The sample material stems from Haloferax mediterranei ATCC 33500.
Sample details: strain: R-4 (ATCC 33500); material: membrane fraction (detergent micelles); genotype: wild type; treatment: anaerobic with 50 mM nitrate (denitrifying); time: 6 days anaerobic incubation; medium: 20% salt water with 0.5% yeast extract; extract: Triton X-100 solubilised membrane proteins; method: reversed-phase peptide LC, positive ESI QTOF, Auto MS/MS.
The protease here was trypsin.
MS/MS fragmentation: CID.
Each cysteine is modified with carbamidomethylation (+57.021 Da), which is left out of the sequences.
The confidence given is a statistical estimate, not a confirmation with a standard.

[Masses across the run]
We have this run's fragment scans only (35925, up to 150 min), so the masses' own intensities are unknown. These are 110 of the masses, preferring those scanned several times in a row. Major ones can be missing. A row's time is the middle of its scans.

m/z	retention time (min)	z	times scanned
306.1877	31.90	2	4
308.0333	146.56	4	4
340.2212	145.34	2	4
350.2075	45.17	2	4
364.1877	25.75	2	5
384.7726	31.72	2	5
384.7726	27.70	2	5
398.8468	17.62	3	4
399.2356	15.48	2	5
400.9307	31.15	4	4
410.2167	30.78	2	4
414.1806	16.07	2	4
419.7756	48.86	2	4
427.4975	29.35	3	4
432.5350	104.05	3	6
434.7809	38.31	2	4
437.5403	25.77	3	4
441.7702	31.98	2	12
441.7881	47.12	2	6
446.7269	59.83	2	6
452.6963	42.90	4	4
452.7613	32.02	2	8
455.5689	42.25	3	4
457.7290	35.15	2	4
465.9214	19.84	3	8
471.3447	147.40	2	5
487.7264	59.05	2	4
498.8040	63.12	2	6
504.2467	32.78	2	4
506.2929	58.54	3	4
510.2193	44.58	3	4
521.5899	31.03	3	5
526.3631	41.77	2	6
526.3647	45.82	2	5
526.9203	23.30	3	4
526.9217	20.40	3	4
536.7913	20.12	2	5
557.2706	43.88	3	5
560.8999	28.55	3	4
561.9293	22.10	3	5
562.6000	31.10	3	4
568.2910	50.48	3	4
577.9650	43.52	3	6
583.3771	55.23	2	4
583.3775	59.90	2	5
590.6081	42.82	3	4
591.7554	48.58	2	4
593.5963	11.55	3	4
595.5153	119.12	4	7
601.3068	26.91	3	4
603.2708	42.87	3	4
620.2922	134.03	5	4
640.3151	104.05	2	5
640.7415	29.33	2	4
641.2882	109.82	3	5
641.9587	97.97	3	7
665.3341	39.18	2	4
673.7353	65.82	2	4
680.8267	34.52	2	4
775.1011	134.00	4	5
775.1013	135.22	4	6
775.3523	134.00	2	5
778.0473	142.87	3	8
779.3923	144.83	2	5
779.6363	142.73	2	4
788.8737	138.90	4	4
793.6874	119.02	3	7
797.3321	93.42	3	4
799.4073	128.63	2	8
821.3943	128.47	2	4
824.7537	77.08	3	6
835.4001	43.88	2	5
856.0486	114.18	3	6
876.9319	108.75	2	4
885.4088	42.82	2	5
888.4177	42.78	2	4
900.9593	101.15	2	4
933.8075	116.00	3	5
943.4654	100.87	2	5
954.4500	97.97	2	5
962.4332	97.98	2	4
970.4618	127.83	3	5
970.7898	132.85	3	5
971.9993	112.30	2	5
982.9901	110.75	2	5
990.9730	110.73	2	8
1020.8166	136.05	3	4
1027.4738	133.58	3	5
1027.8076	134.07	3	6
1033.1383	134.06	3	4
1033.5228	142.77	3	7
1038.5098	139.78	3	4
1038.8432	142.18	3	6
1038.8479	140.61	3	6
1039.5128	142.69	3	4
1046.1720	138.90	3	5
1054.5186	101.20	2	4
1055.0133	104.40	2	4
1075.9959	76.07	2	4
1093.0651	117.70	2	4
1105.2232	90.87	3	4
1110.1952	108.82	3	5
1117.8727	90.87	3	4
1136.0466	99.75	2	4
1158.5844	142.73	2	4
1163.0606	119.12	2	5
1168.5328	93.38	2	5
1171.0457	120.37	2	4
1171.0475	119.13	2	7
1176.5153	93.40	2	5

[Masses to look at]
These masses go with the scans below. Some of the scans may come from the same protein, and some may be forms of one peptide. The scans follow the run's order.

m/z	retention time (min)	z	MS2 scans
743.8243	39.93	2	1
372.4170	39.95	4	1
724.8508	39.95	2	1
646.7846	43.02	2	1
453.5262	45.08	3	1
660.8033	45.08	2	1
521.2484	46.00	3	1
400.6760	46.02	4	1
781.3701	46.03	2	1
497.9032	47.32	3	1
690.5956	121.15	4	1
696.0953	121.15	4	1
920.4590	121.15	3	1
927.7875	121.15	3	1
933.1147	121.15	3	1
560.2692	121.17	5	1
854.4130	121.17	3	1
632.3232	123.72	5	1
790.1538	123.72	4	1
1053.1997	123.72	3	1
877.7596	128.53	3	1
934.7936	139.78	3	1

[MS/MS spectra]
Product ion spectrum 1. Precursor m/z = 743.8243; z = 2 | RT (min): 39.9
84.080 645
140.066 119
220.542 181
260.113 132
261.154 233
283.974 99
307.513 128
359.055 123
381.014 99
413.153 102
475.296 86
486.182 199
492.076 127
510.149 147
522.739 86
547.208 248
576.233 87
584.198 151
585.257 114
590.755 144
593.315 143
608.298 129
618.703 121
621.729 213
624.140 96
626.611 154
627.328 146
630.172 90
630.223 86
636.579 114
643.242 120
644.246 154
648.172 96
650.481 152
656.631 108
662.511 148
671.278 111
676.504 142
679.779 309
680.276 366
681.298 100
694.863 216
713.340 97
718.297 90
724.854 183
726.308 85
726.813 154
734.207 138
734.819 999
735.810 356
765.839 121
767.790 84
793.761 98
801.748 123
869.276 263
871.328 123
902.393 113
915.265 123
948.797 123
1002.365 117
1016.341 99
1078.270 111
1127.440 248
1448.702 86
Labelled peaks: no ion series assigned
Possible peptides: unknown

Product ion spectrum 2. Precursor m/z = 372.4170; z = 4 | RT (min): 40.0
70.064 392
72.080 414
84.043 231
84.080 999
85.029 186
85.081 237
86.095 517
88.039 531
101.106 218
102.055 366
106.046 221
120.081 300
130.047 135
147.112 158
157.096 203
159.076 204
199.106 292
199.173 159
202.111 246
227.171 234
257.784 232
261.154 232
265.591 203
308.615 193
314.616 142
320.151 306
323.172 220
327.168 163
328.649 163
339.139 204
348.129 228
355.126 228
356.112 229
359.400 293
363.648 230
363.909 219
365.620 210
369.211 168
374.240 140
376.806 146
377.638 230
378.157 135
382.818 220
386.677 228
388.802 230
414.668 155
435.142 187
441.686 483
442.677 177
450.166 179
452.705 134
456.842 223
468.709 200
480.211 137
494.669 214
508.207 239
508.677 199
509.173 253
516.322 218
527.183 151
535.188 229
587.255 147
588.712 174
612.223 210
Labelled peaks: no ion series assigned
Possible peptides: unknown

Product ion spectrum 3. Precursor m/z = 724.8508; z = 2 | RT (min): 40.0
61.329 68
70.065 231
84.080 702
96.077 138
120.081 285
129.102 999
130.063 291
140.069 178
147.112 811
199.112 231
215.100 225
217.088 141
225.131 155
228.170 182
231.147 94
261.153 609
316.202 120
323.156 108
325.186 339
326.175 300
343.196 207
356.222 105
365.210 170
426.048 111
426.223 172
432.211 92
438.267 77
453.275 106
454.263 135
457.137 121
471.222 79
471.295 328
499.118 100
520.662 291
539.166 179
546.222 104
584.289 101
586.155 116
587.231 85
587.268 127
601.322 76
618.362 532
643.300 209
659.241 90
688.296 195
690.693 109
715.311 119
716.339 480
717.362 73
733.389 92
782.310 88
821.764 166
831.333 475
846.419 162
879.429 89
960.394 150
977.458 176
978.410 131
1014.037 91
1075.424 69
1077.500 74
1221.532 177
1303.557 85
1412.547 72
Labelled peaks: y1 at 147.11, y2 at 261.15, y4 at 471.30, y5 at 618.36, y6 at 733.39, y8 at 977.46, y10 at 1221.53, b2 at 228.17, b3 at 343.20, b5 at 587.27, b7 at 831.33, b8 at 978.41, y1-H2O at 129.10, y4-NH3 at 454.26, y11-NH3 at 1303.56, b3-H2O at 325.19, b3-NH3 at 326.18, b8-H2O at 960.39, precursor-NH3(2+) at 716.34, immonium P at 70.07, immonium K-NH3 at 84.08, immonium F at 120.08
Possible peptides:
1) KVDEDEDFPLNK [0.99]
Source protein: Uncharacterized protein (HFX_2807, I3R8C0)

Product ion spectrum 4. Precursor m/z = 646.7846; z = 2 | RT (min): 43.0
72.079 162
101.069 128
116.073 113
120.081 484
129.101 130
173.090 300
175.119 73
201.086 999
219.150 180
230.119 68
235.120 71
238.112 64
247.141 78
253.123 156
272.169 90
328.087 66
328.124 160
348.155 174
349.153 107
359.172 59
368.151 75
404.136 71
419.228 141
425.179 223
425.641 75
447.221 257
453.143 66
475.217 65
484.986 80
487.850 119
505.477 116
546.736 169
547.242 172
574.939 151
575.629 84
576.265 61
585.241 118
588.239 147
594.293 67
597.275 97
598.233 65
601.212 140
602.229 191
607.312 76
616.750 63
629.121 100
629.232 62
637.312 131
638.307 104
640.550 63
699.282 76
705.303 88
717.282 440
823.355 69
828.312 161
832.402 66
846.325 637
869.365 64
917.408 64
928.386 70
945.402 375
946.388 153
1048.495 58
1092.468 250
Labelled peaks: y1 at 116.07, y3 at 368.15, y4 at 425.18, y5 at 588.24, y6 at 717.28, y7 at 846.33, y8 at 945.40, y9 at 1092.47, y9(2+) at 546.74, b2 at 201.09, b3 at 348.16, b4 at 447.22, b5 at 576.27, b6 at 705.30, y2-H2O at 235.12, y6-H2O at 699.28, y7-H2O at 828.31, a2 at 173.09, a4 at 419.23, immonium V at 72.08, immonium F at 120.08, y9(2+) isotope at 547.24
Possible peptides:
1) AEFVEEYGDHP [0.90]
Source protein: Uncharacterized protein (HFX_2807, I3R8C0)

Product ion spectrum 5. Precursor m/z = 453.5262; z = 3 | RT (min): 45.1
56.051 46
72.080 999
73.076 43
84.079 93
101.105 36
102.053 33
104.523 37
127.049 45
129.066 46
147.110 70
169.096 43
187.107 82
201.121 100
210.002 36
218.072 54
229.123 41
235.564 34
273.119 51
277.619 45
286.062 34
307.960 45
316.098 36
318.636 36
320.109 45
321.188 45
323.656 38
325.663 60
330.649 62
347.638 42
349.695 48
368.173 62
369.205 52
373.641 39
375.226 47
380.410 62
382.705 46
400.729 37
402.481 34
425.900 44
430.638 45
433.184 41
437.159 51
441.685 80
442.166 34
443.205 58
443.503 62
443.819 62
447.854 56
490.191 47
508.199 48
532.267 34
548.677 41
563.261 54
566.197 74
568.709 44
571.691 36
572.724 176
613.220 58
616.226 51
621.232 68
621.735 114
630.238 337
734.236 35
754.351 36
Labelled peaks: no ion series assigned
Possible peptides: no confident match

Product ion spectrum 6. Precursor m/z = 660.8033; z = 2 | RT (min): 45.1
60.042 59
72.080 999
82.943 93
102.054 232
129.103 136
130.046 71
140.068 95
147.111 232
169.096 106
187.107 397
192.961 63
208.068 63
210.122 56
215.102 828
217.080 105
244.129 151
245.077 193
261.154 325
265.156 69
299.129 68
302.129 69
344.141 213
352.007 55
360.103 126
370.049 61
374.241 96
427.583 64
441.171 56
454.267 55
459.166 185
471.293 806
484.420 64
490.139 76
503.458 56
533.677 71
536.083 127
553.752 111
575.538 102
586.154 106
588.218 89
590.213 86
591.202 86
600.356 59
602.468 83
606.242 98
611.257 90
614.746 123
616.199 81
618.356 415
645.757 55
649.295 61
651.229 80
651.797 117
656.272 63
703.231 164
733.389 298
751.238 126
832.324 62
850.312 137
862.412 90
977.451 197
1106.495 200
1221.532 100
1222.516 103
Against scan 3, this peptide measures about 128.10 Da lighter. Recurring here: scan 3's y1, y2, y4, y5, y6, y8 and y10. Moved by the same mass: that scan's b3 to 215.10 (b2 here), b5 to 459.17 (b4 here), b7 to 703.23 (b6 here), b8 to 850.31 (b7 here).
Labelled peaks: y1 at 147.11, y2 at 261.15, y3 at 374.24, y4 at 471.29, y5 at 618.36, y6 at 733.39, y8 at 977.45, y9 at 1106.50, y9(2+) at 553.75, y10 at 1221.53, y10(2+) at 611.26, b2 at 215.10, b3 at 344.14, b4 at 459.17, b5 at 588.22, b6 at 703.23, b7 at 850.31, y1-H2O at 129.10, y2-NH3 at 244.13, y4-NH3 at 454.27, a2 at 187.11, precursor-H2O(2+) at 651.80, int. DE-CO at 217.08, int. DE at 245.08, int. DED at 360.10, immonium V at 72.08, immonium E at 102.05
Possible peptides:
1) VDEDEDFPLNK [0.99]
Source protein: Uncharacterized protein (HFX_2807, I3R8C0)

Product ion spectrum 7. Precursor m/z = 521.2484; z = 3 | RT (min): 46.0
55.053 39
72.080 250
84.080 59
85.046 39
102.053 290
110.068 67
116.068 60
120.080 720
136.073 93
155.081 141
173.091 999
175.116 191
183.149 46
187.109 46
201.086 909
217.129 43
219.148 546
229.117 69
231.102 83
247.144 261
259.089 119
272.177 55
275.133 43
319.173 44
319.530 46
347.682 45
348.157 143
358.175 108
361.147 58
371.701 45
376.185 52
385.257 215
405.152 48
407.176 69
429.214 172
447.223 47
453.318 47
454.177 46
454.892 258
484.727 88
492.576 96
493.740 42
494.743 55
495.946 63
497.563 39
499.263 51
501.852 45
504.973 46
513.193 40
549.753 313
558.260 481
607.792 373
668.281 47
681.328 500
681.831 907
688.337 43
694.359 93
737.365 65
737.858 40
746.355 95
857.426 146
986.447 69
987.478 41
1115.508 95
Relative to scan 4, the neutral mass is about 269.17 Da heavier. Shared peaks include that scan's b2, b3 and b4. Moved by the same mass, divided by the ion's charge: that scan's y4 to 694.36 (y6 here), y5 to 857.43 (y7 here), y7 to 1115.51 (y9 here), y9(2+) to 681.33 (y11(2+) here).
Labelled peaks: y1 at 175.12, y3 at 385.26, y5(2+) at 319.17, y6 at 694.36, y6(2+) at 347.68, y7 at 857.43, y7(2+) at 429.21, y8(2+) at 493.74, y9 at 1115.51, y9(2+) at 558.26, y10(2+) at 607.79, y11(2+) at 681.33, b2 at 201.09, b3 at 348.16, b4 at 447.22, y8-H2O(2+) at 484.73, y9-NH3(2+) at 549.75, a2 at 173.09, int. FV-CO at 219.15, int. VE at 229.12, int. FV at 247.14, int. EFV-H2O at 358.18, int. EFV at 376.19, immonium V at 72.08, immonium E at 102.05, immonium F at 120.08, immonium Y at 136.07
Possible peptides:
1) AEFVEEYGDHPIR [0.99]
Source protein: Uncharacterized protein (HFX_2807, I3R8C0)

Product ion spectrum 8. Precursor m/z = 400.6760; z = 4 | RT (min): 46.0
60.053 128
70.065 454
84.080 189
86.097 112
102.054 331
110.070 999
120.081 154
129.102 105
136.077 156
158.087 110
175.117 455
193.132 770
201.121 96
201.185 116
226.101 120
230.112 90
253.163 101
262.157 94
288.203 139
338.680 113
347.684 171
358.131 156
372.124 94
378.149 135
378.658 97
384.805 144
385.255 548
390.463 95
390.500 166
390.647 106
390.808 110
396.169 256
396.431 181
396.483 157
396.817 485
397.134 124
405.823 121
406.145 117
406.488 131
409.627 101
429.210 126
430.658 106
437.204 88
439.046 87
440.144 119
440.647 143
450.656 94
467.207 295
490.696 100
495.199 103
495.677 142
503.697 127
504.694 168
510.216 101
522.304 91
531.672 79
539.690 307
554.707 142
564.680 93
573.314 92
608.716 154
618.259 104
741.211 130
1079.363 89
Against scan 7, the neutral mass is about 37.95 Da heavier. Shared peaks include that scan's y1, y3, y6(2+) and y7(2+).
Labelled peaks: y1 at 175.12, y2 at 288.20, y3 at 385.26, y3(2+) at 193.13, y4 at 522.30, y6(2+) at 347.68, y7(2+) at 429.21, y11(3+) at 467.21, y12(3+) at 510.22, y6-H2O(2+) at 338.68, y10-NH3(2+) at 618.26, precursor-H2O(4+) at 396.17, immonium P at 70.07, immonium L/I at 86.10, immonium E at 102.05, immonium H at 110.07, immonium F at 120.08, immonium Y at 136.08
Possible peptides:
1) AEFVEEYGDHPIR and a calcium ion in place of two protons (+37.947 Da), position not fixed by the fragments [0.90]
Source protein: Uncharacterized protein (HFX_2807, I3R8C0)

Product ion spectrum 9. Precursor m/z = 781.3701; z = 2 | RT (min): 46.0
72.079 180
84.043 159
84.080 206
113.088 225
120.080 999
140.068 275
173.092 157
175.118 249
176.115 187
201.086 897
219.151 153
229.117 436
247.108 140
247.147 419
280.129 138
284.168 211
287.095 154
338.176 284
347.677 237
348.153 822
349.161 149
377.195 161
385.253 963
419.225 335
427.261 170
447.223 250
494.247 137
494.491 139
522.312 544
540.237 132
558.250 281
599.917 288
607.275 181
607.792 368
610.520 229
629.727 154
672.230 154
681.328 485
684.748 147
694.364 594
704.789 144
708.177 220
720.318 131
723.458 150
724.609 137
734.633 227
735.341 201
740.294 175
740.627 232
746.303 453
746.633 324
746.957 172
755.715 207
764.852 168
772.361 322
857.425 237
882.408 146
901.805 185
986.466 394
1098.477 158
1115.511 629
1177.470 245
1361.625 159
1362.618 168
The same neutral mass as scan 7, in a different charge state and at about the same time. Recurring here: that scan's y1, y3, y6, y7, y9, y9(2+), y10(2+) and y11(2+).
Labelled peaks: y1 at 175.12, y3 at 385.25, y4 at 522.31, y6 at 694.36, y7 at 857.43, y8 at 986.47, y9 at 1115.51, y9(2+) at 558.25, y10(2+) at 607.79, y11 at 1361.63, y11(2+) at 681.33, b2 at 201.09, b3 at 348.15, b4 at 447.22, b10 at 1177.47, y9-NH3 at 1098.48, a2 at 173.09, a4 at 419.23, precursor-H2O(2+) at 772.36, int. VE at 229.12, immonium V at 72.08, immonium E-H2O at 84.04, immonium F at 120.08, y11 isotope at 1362.62
Possible peptides:
1) AEFVEEYGDHPIR [0.99]
Source protein: Uncharacterized protein (HFX_2807, I3R8C0)

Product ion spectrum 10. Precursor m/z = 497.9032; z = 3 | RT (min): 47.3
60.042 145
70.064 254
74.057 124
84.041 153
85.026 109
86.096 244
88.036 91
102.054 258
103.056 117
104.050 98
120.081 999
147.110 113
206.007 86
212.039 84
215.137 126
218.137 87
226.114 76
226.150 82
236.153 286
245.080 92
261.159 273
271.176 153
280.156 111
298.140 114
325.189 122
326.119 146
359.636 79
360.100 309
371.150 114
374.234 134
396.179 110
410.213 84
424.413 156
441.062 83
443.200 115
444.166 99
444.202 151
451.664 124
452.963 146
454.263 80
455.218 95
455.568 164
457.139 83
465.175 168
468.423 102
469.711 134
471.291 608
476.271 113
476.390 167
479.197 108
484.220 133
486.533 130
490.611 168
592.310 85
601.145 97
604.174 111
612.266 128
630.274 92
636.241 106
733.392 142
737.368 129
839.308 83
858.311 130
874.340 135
Compared with scan 3, this peptide measures about 43.00 Da heavier. Shared peaks include that scan's y1, y2, y4 and y6. Shifted by that mass: scan 3's b2 to 271.18, b5 to 630.27, b7 to 874.34.
Labelled peaks: y1 at 147.11, y2 at 261.16, y3 at 374.23, y4 at 471.29, y4(2+) at 236.15, y6 at 733.39, b2 at 271.18, b5 at 630.27, b7 at 874.34, y4-NH3 at 454.26, b5-H2O at 612.27, b6-H2O(2+) at 371.15, int. PLN at 325.19, immonium P at 70.06, immonium L/I at 86.10, immonium E at 102.05, immonium F at 120.08
Possible peptides:
1) K(carb)VDEDEDFPLNK [0.55]
2) (carb)-KVDEDEDFPLNK [0.35]
3) something unlisted [0.10]
Source protein: Uncharacterized protein (HFX_2807, I3R8C0)

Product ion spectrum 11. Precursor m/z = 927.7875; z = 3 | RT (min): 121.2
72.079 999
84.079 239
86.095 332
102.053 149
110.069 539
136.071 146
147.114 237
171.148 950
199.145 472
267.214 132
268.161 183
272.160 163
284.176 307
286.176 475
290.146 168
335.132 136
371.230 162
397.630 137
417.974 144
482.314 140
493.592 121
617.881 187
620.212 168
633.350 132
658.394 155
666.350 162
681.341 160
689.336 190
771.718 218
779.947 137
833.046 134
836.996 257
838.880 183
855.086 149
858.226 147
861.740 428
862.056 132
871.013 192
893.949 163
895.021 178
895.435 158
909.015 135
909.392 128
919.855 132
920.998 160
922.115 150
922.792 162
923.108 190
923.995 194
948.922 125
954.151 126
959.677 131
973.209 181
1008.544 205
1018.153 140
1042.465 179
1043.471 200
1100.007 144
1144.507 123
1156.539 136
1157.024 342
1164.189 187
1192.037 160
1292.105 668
Labelled peaks: y1 at 147.11, y2 at 284.18, y17(2+) at 1042.47, y19(2+) at 1156.54, y20(2+) at 1192.04, y22(2+) at 1292.11, y22(3+) at 861.74, b2 at 199.15, b3 at 286.18, b15(2+) at 838.88, b3-H2O at 268.16, a2 at 171.15, precursor-NH3(3+) at 922.12, int. SLA at 272.16, int. VSLA at 371.23, immonium V at 72.08, immonium L/I at 86.10, immonium H at 110.07
Possible peptides:
1) VVSLADIFEHVEGEEFGDFIELHK + a sodium ion in place of a proton (+21.982 Da) (site open) [0.40]
2) something unlisted [0.60]
Source protein: Uncharacterized protein (HFX_2807, I3R8C0), if the peptide is right

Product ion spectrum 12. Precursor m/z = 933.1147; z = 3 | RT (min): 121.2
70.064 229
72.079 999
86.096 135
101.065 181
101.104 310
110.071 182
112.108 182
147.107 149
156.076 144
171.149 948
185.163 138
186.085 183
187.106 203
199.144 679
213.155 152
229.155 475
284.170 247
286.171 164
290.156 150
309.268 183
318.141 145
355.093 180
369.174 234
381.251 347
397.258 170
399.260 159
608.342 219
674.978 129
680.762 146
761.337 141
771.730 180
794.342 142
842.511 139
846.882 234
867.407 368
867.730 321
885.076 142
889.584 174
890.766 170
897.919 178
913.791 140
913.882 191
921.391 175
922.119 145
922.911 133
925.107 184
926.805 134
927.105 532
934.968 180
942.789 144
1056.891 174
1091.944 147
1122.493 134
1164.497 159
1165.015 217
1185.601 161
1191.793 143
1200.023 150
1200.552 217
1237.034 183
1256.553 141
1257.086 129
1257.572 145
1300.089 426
Labelled peaks: y2 at 284.17, y3 at 397.26, y13(2+) at 794.34, y19(2+) at 1164.50, y20(2+) at 1200.02, y21(2+) at 1256.55, y22(2+) at 1300.09, b2 at 199.14, b3 at 286.17, b4 at 399.26, b15(2+) at 846.88, b22(2+) at 1257.57, b4-H2O at 381.25, a2 at 171.15, precursor-H2O(3+) at 927.11, int. VS at 187.11, immonium V at 72.08, immonium L/I at 86.10, immonium H at 110.07
Possible peptides:
1) VVSLADIFEHVEGEEFGDFIELHK and a potassium ion in place of a proton (+37.956 Da), position not fixed by the fragments [0.40]
2) something unlisted [0.60]
Source protein: Uncharacterized protein (HFX_2807, I3R8C0), if the peptide is right

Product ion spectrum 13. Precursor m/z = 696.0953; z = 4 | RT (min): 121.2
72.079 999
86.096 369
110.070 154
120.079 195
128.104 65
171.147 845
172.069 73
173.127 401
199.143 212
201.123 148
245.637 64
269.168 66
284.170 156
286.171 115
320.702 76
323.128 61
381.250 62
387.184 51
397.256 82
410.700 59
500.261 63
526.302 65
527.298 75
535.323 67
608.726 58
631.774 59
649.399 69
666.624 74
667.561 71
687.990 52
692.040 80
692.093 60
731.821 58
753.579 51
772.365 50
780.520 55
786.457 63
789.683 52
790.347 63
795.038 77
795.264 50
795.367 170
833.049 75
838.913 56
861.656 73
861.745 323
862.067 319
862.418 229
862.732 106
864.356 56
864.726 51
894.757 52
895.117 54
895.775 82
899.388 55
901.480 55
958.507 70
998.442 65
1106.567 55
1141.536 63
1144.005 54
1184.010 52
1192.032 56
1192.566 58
Labelled peaks: y2 at 284.17, y3 at 397.26, y4 at 526.30, y6 at 786.46, y7 at 901.48, y8 at 958.51, y20(2+) at 1192.03, y20(3+) at 795.04, y22(3+) at 861.75, y23(3+) at 894.76, b2 at 199.14, b3 at 286.17, b18(2+) at 998.44, b4-H2O at 381.25, a2 at 171.15, int. SL-CO at 173.13, int. SL at 201.12, immonium V at 72.08, immonium L/I at 86.10, immonium H at 110.07, immonium F at 120.08, y20(3+) isotope at 795.37
Possible peptides:
1) VVSLADIFEHVEGEEFGDFIELHK and a sodium ion in place of a proton (+21.982 Da), position not fixed by the fragments [0.40]
2) something unlisted [0.60]
Source protein: Uncharacterized protein (HFX_2807, I3R8C0), if the peptide is right

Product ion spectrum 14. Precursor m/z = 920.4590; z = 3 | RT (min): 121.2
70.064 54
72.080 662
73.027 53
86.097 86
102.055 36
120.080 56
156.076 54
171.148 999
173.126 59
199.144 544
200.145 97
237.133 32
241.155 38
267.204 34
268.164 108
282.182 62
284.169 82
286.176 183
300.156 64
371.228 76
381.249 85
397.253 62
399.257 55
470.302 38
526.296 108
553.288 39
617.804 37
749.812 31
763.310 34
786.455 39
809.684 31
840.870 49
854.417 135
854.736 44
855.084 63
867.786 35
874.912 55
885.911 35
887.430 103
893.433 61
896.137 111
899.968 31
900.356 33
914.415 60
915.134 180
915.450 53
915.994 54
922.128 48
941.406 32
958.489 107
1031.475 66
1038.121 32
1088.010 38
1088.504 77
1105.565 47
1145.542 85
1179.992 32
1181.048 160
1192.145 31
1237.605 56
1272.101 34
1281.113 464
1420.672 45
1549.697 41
Labelled peaks: y2 at 284.17, y3 at 397.25, y4 at 526.30, y6 at 786.46, y8 at 958.49, y9 at 1105.57, y9(2+) at 553.29, y10(2+) at 617.80, y12 at 1420.67, y13 at 1549.70, y15(2+) at 893.43, y17(2+) at 1031.48, y18(2+) at 1088.01, y19(2+) at 1145.54, y20(2+) at 1181.05, y21(2+) at 1237.61, y22(2+) at 1281.11, y23(3+) at 887.43, b2 at 199.14, b3 at 286.18, b4 at 399.26, b5 at 470.30, y22-H2O(2+) at 1272.10, b3-H2O at 268.16, b4-H2O at 381.25, a2 at 171.15, int. HV at 237.13, int. LAD at 300.16, int. VSLA at 371.23, immonium V at 72.08, immonium L/I at 86.10, immonium E at 102.06, immonium F at 120.08, b2 isotope at 200.15, y18(2+) isotope at 1088.50
Possible peptides:
1) VVSLADIFEHVEGEEFGDFIELHK [0.99]
Source protein: Uncharacterized protein (HFX_2807, I3R8C0)

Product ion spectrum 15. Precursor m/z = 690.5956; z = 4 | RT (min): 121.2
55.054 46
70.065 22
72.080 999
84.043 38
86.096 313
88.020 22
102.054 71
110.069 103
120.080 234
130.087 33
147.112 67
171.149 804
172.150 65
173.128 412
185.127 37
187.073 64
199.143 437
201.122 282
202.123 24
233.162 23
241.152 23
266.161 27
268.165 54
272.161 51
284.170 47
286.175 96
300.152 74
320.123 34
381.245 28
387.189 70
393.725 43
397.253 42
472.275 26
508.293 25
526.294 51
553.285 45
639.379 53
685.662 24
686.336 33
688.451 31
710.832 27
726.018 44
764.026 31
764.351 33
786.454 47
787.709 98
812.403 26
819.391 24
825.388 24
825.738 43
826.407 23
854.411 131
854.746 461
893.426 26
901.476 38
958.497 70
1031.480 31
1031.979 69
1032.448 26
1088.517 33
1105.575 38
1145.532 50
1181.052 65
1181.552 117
Same neutral mass as scan 14, in a different charge state and at about the same time. Shared peaks include scan 14's y6, y8, y9, y9(2+), y15(2+), y17(2+), y19(2+) and y20(2+).
Labelled peaks: y1 at 147.11, y2 at 284.17, y3 at 397.25, y4 at 526.29, y5 at 639.38, y6 at 786.45, y6(2+) at 393.73, y7 at 901.48, y8 at 958.50, y9 at 1105.58, y9(2+) at 553.29, y12(2+) at 710.83, y15(2+) at 893.43, y17(2+) at 1031.48, y19(2+) at 1145.53, y19(3+) at 764.03, y20(2+) at 1181.05, y20(3+) at 787.71, y21(3+) at 825.39, y22(3+) at 854.41, b2 at 199.14, b3 at 286.18, y1-NH3 at 130.09, y2-H2O at 266.16, y4-H2O at 508.29, b3-H2O at 268.17, b4-H2O at 381.25, a2 at 171.15, precursor-NH3(4+) at 686.34, int. SL-CO at 173.13, int. LA at 185.13, int. SL at 201.12, int. SLA at 272.16, int. LAD at 300.15, int. FGD at 320.12, int. SLAD at 387.19, immonium V at 72.08, immonium E-H2O at 84.04, immonium L/I at 86.10, immonium E at 102.05, immonium H at 110.07, immonium F at 120.08, a2 isotope at 172.15, int. SL isotope at 202.12, y17(2+) isotope at 1031.98, y20(2+) isotope at 1181.55
Possible peptides:
1) VVSLADIFEHVEGEEFGDFIELHK [0.99]
Source protein: Uncharacterized protein (HFX_2807, I3R8C0)

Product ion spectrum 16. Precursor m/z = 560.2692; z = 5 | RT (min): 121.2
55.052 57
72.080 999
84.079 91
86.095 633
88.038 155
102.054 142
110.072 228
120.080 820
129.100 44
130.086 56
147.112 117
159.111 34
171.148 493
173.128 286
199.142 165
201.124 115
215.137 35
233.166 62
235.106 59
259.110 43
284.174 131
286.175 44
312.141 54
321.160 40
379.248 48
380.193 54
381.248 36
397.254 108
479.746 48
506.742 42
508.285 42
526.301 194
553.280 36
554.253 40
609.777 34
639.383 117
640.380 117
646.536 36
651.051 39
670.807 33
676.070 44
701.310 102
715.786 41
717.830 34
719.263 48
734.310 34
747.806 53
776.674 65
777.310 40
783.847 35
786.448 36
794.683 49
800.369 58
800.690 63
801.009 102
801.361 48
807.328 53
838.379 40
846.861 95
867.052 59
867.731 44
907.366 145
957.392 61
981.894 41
Compared with scan 14, this peptide measures about 37.95 Da heavier. Recurring here: scan 14's b2, b3, y2, y3, y4, y6 and y9(2+).
Labelled peaks: y1 at 147.11, y2 at 284.17, y3 at 397.25, y4 at 526.30, y5 at 639.38, y6 at 786.45, y8(2+) at 479.75, y9(2+) at 553.28, y19(3+) at 776.67, y20(3+) at 800.37, y22(3+) at 867.05, b2 at 199.14, b3 at 286.18, b13(2+) at 717.83, b15(2+) at 846.86, y1-NH3 at 130.09, y4-H2O at 508.29, b4-H2O at 381.25, a2 at 171.15, int. SL-CO at 173.13, int. SL at 201.12, int. ELH at 380.19, immonium V at 72.08, immonium L/I at 86.10, immonium D at 88.04, immonium E at 102.05, immonium H at 110.07, immonium F at 120.08
Possible peptides:
1) VVSLADIFEHVEGEEFGDFIELHK and a calcium ion in place of two protons (+37.947 Da), position not fixed by the fragments [0.90]
Source protein: Uncharacterized protein (HFX_2807, I3R8C0)

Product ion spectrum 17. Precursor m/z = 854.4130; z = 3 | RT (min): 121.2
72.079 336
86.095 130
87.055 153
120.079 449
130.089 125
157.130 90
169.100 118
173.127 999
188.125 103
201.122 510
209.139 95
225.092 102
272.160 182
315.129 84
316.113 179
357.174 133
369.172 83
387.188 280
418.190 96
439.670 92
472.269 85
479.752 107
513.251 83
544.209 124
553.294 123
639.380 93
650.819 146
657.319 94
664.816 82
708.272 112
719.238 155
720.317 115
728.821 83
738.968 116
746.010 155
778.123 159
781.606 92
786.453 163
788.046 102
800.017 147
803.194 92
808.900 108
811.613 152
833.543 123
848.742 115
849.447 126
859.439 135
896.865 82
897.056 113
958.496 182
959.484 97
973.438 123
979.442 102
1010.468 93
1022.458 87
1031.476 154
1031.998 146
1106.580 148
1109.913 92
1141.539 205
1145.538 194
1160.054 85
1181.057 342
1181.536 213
Compared with scan 15, the neutral mass is about 198.14 Da lighter. Recurring here: that scan's y5, y6, y8, y9(2+), y17(2+), y19(2+) and y20(2+).
Labelled peaks: y5 at 639.38, y6 at 786.45, y8 at 958.50, y8(2+) at 479.75, y9(2+) at 553.29, y17(2+) at 1031.48, y19(2+) at 1145.54, y20(2+) at 1181.06, b2 at 201.12, b3 at 272.16, b4 at 387.19, b10 at 1141.54, b13(2+) at 728.82, y17-H2O(2+) at 1022.46, b4-H2O at 369.17, a2 at 173.13, precursor-NH3(3+) at 848.74, int. EGE at 316.11, immonium V at 72.08, immonium L/I at 86.10, immonium F at 120.08
Possible peptides:
1) SLADIFEHVEGEEFGDFIELHK [0.90]
Source protein: Uncharacterized protein (HFX_2807, I3R8C0)

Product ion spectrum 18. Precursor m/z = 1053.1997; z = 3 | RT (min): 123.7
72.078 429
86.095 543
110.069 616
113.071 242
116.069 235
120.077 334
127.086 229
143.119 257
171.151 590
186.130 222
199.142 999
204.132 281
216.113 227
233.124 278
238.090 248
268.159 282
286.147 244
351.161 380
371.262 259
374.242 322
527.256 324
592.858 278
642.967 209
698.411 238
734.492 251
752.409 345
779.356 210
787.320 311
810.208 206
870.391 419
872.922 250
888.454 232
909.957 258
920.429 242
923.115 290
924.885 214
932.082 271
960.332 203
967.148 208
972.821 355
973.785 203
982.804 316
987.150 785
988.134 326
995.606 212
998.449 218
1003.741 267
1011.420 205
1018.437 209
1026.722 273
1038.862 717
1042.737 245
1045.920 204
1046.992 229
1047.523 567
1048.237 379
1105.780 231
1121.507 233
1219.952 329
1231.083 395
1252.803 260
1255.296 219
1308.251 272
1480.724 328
Labelled peaks: y2 at 204.13, y4 at 374.24, y13(2+) at 752.41, y16(2+) at 909.96, y26(3+) at 987.15, b2 at 199.14, b7 at 698.41, y15-NH3(2+) at 872.92, a2 at 171.15, precursor-NH3(3+) at 1047.52, immonium V at 72.08, immonium L/I at 86.10, immonium H at 110.07
Possible peptides:
1) VVSLADIFEHVEGEEFGDFIELHK(carb)AVGK [0.20]
2) VVSLADIFEHVEGEEFGDFIELHKAVGK(carb) [0.15]
3) something unlisted [0.65]
Source protein: Uncharacterized protein (HFX_2807, I3R8C0), if the peptide is right

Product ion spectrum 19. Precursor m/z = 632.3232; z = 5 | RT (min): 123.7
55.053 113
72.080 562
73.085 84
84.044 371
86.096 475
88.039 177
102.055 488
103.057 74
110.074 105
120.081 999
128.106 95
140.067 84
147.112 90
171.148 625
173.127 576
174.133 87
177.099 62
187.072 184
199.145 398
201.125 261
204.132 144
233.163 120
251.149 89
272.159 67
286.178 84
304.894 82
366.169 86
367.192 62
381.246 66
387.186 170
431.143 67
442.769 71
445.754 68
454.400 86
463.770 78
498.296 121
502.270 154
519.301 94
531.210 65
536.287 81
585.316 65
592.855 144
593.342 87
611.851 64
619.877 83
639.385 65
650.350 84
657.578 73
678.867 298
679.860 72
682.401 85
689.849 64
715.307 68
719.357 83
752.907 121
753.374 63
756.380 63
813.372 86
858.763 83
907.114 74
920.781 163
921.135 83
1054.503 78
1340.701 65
Labelled peaks: y1 at 147.11, y2 at 204.13, y6 at 682.40, y9(2+) at 519.30, y10(2+) at 592.86, y11(2+) at 650.35, y12(2+) at 678.87, b2 at 199.15, b3 at 286.18, b6 at 585.32, b4-H2O at 381.25, b13-H2O(2+) at 689.85, a2 at 171.15, int. SL-CO at 173.13, int. AD at 187.07, int. SL at 201.13, int. LH at 251.15, int. SLA at 272.16, int. SLAD at 387.19, immonium V at 72.08, immonium E-H2O at 84.04, immonium L/I at 86.10, immonium D at 88.04, immonium E at 102.06, immonium H at 110.07, immonium F at 120.08, immonium V isotope at 73.09, immonium E isotope at 103.06
Possible peptides:
1) VVSLADIFEHVEGEEFGDFIELHK(carb)AVGK [0.35]
2) something unlisted [0.65]
Source protein: Uncharacterized protein (HFX_2807, I3R8C0), if the peptide is right

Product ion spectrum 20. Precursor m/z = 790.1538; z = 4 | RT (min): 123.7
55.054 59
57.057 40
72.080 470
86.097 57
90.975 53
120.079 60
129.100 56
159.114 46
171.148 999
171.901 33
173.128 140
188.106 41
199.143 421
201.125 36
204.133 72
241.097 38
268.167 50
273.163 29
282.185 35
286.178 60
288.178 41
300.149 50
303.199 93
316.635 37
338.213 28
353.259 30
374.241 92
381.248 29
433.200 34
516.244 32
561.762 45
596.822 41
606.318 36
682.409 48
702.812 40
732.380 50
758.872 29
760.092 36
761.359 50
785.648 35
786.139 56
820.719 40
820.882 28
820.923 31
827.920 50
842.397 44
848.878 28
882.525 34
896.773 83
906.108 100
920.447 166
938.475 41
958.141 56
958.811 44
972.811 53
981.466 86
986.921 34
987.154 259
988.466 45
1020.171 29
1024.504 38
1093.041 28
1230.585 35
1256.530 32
Labelled peaks: y2 at 204.13, y3 at 303.20, y4 at 374.24, y6 at 682.41, y21(2+) at 1230.59, y21(3+) at 820.72, y23(3+) at 896.77, y24(3+) at 920.45, y25(3+) at 958.14, y26(3+) at 987.15, y27(3+) at 1020.17, b2 at 199.14, b3 at 286.18, y1-H2O at 129.10, b3-H2O at 268.17, b4-H2O at 381.25, b11-H2O(2+) at 596.82, a2 at 171.15, precursor-H2O(4+) at 785.65, immonium V at 72.08, immonium L/I at 86.10, immonium F at 120.08
Possible peptides:
1) VVSLADIFEHVEGEEFGDFIELHK(carb)AVGK [0.35]
2) something unlisted [0.65]
Source protein: Uncharacterized protein (HFX_2807, I3R8C0), if the peptide is right

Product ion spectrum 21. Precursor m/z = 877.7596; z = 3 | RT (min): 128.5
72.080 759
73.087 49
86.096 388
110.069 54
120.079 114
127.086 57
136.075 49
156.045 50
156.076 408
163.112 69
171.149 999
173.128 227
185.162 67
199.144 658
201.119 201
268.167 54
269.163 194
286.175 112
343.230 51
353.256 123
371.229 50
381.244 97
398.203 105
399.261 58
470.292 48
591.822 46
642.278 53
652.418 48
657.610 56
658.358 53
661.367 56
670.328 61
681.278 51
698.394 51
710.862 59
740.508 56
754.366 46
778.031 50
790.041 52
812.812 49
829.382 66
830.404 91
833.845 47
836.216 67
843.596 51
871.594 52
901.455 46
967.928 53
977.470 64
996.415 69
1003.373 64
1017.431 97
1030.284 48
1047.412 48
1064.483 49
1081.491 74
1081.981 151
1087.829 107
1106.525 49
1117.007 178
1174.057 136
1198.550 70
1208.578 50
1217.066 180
Relative to scan 15, the neutral mass is about 128.10 Da lighter. Recurring here: scan 15's b2 and b3. Moved by the same mass: scan 15's y2 to 156.08 (y1 here), y3 to 269.16 (y2 here), y4 to 398.20 (y3 here), y6 to 658.36 (y5 here), y8 to 830.40 (y7 here).
Labelled peaks: y1 at 156.08, y2 at 269.16, y3 at 398.20, y5 at 658.36, y7 at 830.40, y8 at 977.47, y9 at 1106.53, y14(2+) at 829.38, y18(2+) at 1081.49, y19(2+) at 1117.01, y21(2+) at 1217.07, b2 at 199.14, b3 at 286.18, b4 at 399.26, b5 at 470.29, b3-H2O at 268.17, b4-H2O at 381.24, b14-H2O(2+) at 754.37, a2 at 171.15, int. VSLA at 371.23, immonium V at 72.08, immonium L/I at 86.10, immonium H at 110.07, immonium F at 120.08
Possible peptides:
1) VVSLADIFEHVEGEEFGDFIELH [0.99]
Source protein: Uncharacterized protein (HFX_2807, I3R8C0)

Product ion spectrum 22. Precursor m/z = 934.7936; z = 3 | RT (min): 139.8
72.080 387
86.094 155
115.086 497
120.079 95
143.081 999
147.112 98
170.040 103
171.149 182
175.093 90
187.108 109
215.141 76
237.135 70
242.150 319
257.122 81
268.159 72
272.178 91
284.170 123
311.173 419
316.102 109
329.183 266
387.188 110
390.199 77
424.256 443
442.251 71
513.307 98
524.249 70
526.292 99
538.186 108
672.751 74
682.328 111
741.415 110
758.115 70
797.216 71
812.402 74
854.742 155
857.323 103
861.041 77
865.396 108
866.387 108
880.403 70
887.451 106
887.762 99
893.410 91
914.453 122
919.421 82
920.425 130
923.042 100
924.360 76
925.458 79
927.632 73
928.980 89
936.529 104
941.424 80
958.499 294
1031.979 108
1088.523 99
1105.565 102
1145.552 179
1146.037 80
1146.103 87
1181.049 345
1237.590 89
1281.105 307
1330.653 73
Relative to scan 14, the neutral mass is about 43.00 Da heavier. Recurring here: scan 14's y2, y4, y8, y9, y19(2+), y20(2+), y21(2+) and y22(2+). Moved by the same mass: that scan's b2 to 242.15, b3 to 329.18, b5 to 513.31.
Labelled peaks: y1 at 147.11, y2 at 284.17, y4 at 526.29, y8 at 958.50, y9 at 1105.57, y11(2+) at 682.33, y15(2+) at 893.41, y19(2+) at 1145.55, y20(2+) at 1181.05, y21(2+) at 1237.59, y22(2+) at 1281.11, y23(2+) at 1330.65, b1 at 143.08, b2 at 242.15, b3 at 329.18, b5 at 513.31, b7 at 741.42, y9-NH3 at 1088.52, b3-H2O at 311.17, b4-H2O at 424.26, a1 at 115.09, int. VS at 187.11, int. HV at 237.14, int. SLAD at 387.19, int. IFE at 390.20, immonium V at 72.08, immonium L/I at 86.09, immonium F at 120.08
Possible peptides:
1) (carb)-VVSLADIFEHVEGEEFGDFIELHK [0.85]
2) something unlisted [0.15]
Source protein: Uncharacterized protein (HFX_2807, I3R8C0)

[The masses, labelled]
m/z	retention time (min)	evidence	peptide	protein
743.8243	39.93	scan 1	unknown	-
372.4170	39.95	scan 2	unknown	-
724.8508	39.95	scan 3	KVDEDEDFPLNK	Uncharacterized protein (I3R8C0)
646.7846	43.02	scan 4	AEFVEEYGDHP	Uncharacterized protein (I3R8C0)
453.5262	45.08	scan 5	unknown	-
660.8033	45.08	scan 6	VDEDEDFPLNK	Uncharacterized protein (I3R8C0)
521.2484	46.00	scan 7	AEFVEEYGDHPIR	Uncharacterized protein (I3R8C0)
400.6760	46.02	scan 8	AEFVEEYGDHPIR, carrying a calcium ion in place of two protons (+37.947 Da) at an undetermined site	Uncharacterized protein (I3R8C0)
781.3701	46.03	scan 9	AEFVEEYGDHPIR	Uncharacterized protein (I3R8C0)
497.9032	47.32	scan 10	K(carb)VDEDEDFPLNK (site uncertain)	Uncharacterized protein (I3R8C0)
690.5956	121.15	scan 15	VVSLADIFEHVEGEEFGDFIELHK	Uncharacterized protein (I3R8C0)
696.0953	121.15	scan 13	VVSLADIFEHVEGEEFGDFIELHK with a sodium ion in place of a proton (+21.982 Da); the site is not settled (only a guess)	Uncharacterized protein (I3R8C0), if the peptide is right
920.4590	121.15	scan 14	VVSLADIFEHVEGEEFGDFIELHK	Uncharacterized protein (I3R8C0)
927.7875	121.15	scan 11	VVSLADIFEHVEGEEFGDFIELHK with a sodium ion in place of a proton (+21.982 Da) (unlocalised) (only a guess)	Uncharacterized protein (I3R8C0), if the peptide is right
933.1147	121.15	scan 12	VVSLADIFEHVEGEEFGDFIELHK with a potassium ion in place of a proton (+37.956 Da); the site is not settled (only a guess)	Uncharacterized protein (I3R8C0), if the peptide is right
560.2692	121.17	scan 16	VVSLADIFEHVEGEEFGDFIELHK with a calcium ion in place of two protons (+37.947 Da); the site is not settled	Uncharacterized protein (I3R8C0)
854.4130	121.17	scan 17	SLADIFEHVEGEEFGDFIELHK	Uncharacterized protein (I3R8C0)
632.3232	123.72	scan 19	VVSLADIFEHVEGEEFGDFIELHK(carb)AVGK (only a guess)	Uncharacterized protein (I3R8C0), if the peptide is right
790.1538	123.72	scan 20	VVSLADIFEHVEGEEFGDFIELHK(carb)AVGK (only a guess)	Uncharacterized protein (I3R8C0), if the peptide is right
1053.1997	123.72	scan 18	VVSLADIFEHVEGEEFGDFIELHK(carb)AVGK (only a guess)	Uncharacterized protein (I3R8C0), if the peptide is right
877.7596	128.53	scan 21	VVSLADIFEHVEGEEFGDFIELH	Uncharacterized protein (I3R8C0)
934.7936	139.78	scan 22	(carb)-VVSLADIFEHVEGEEFGDFIELHK	Uncharacterized protein (I3R8C0)

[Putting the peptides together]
- Scans 3, 4, 6, 7, 8, 9, 10, 14, 15, 16, 17, 21 and 22: 7 peptides of Uncharacterized protein (HFX_2807, I3R8C0). These scans cover residues 27-51 and 57-80 of its 106 residues. Scans 11, 12, 13, 18, 19 and 20 may belong here too.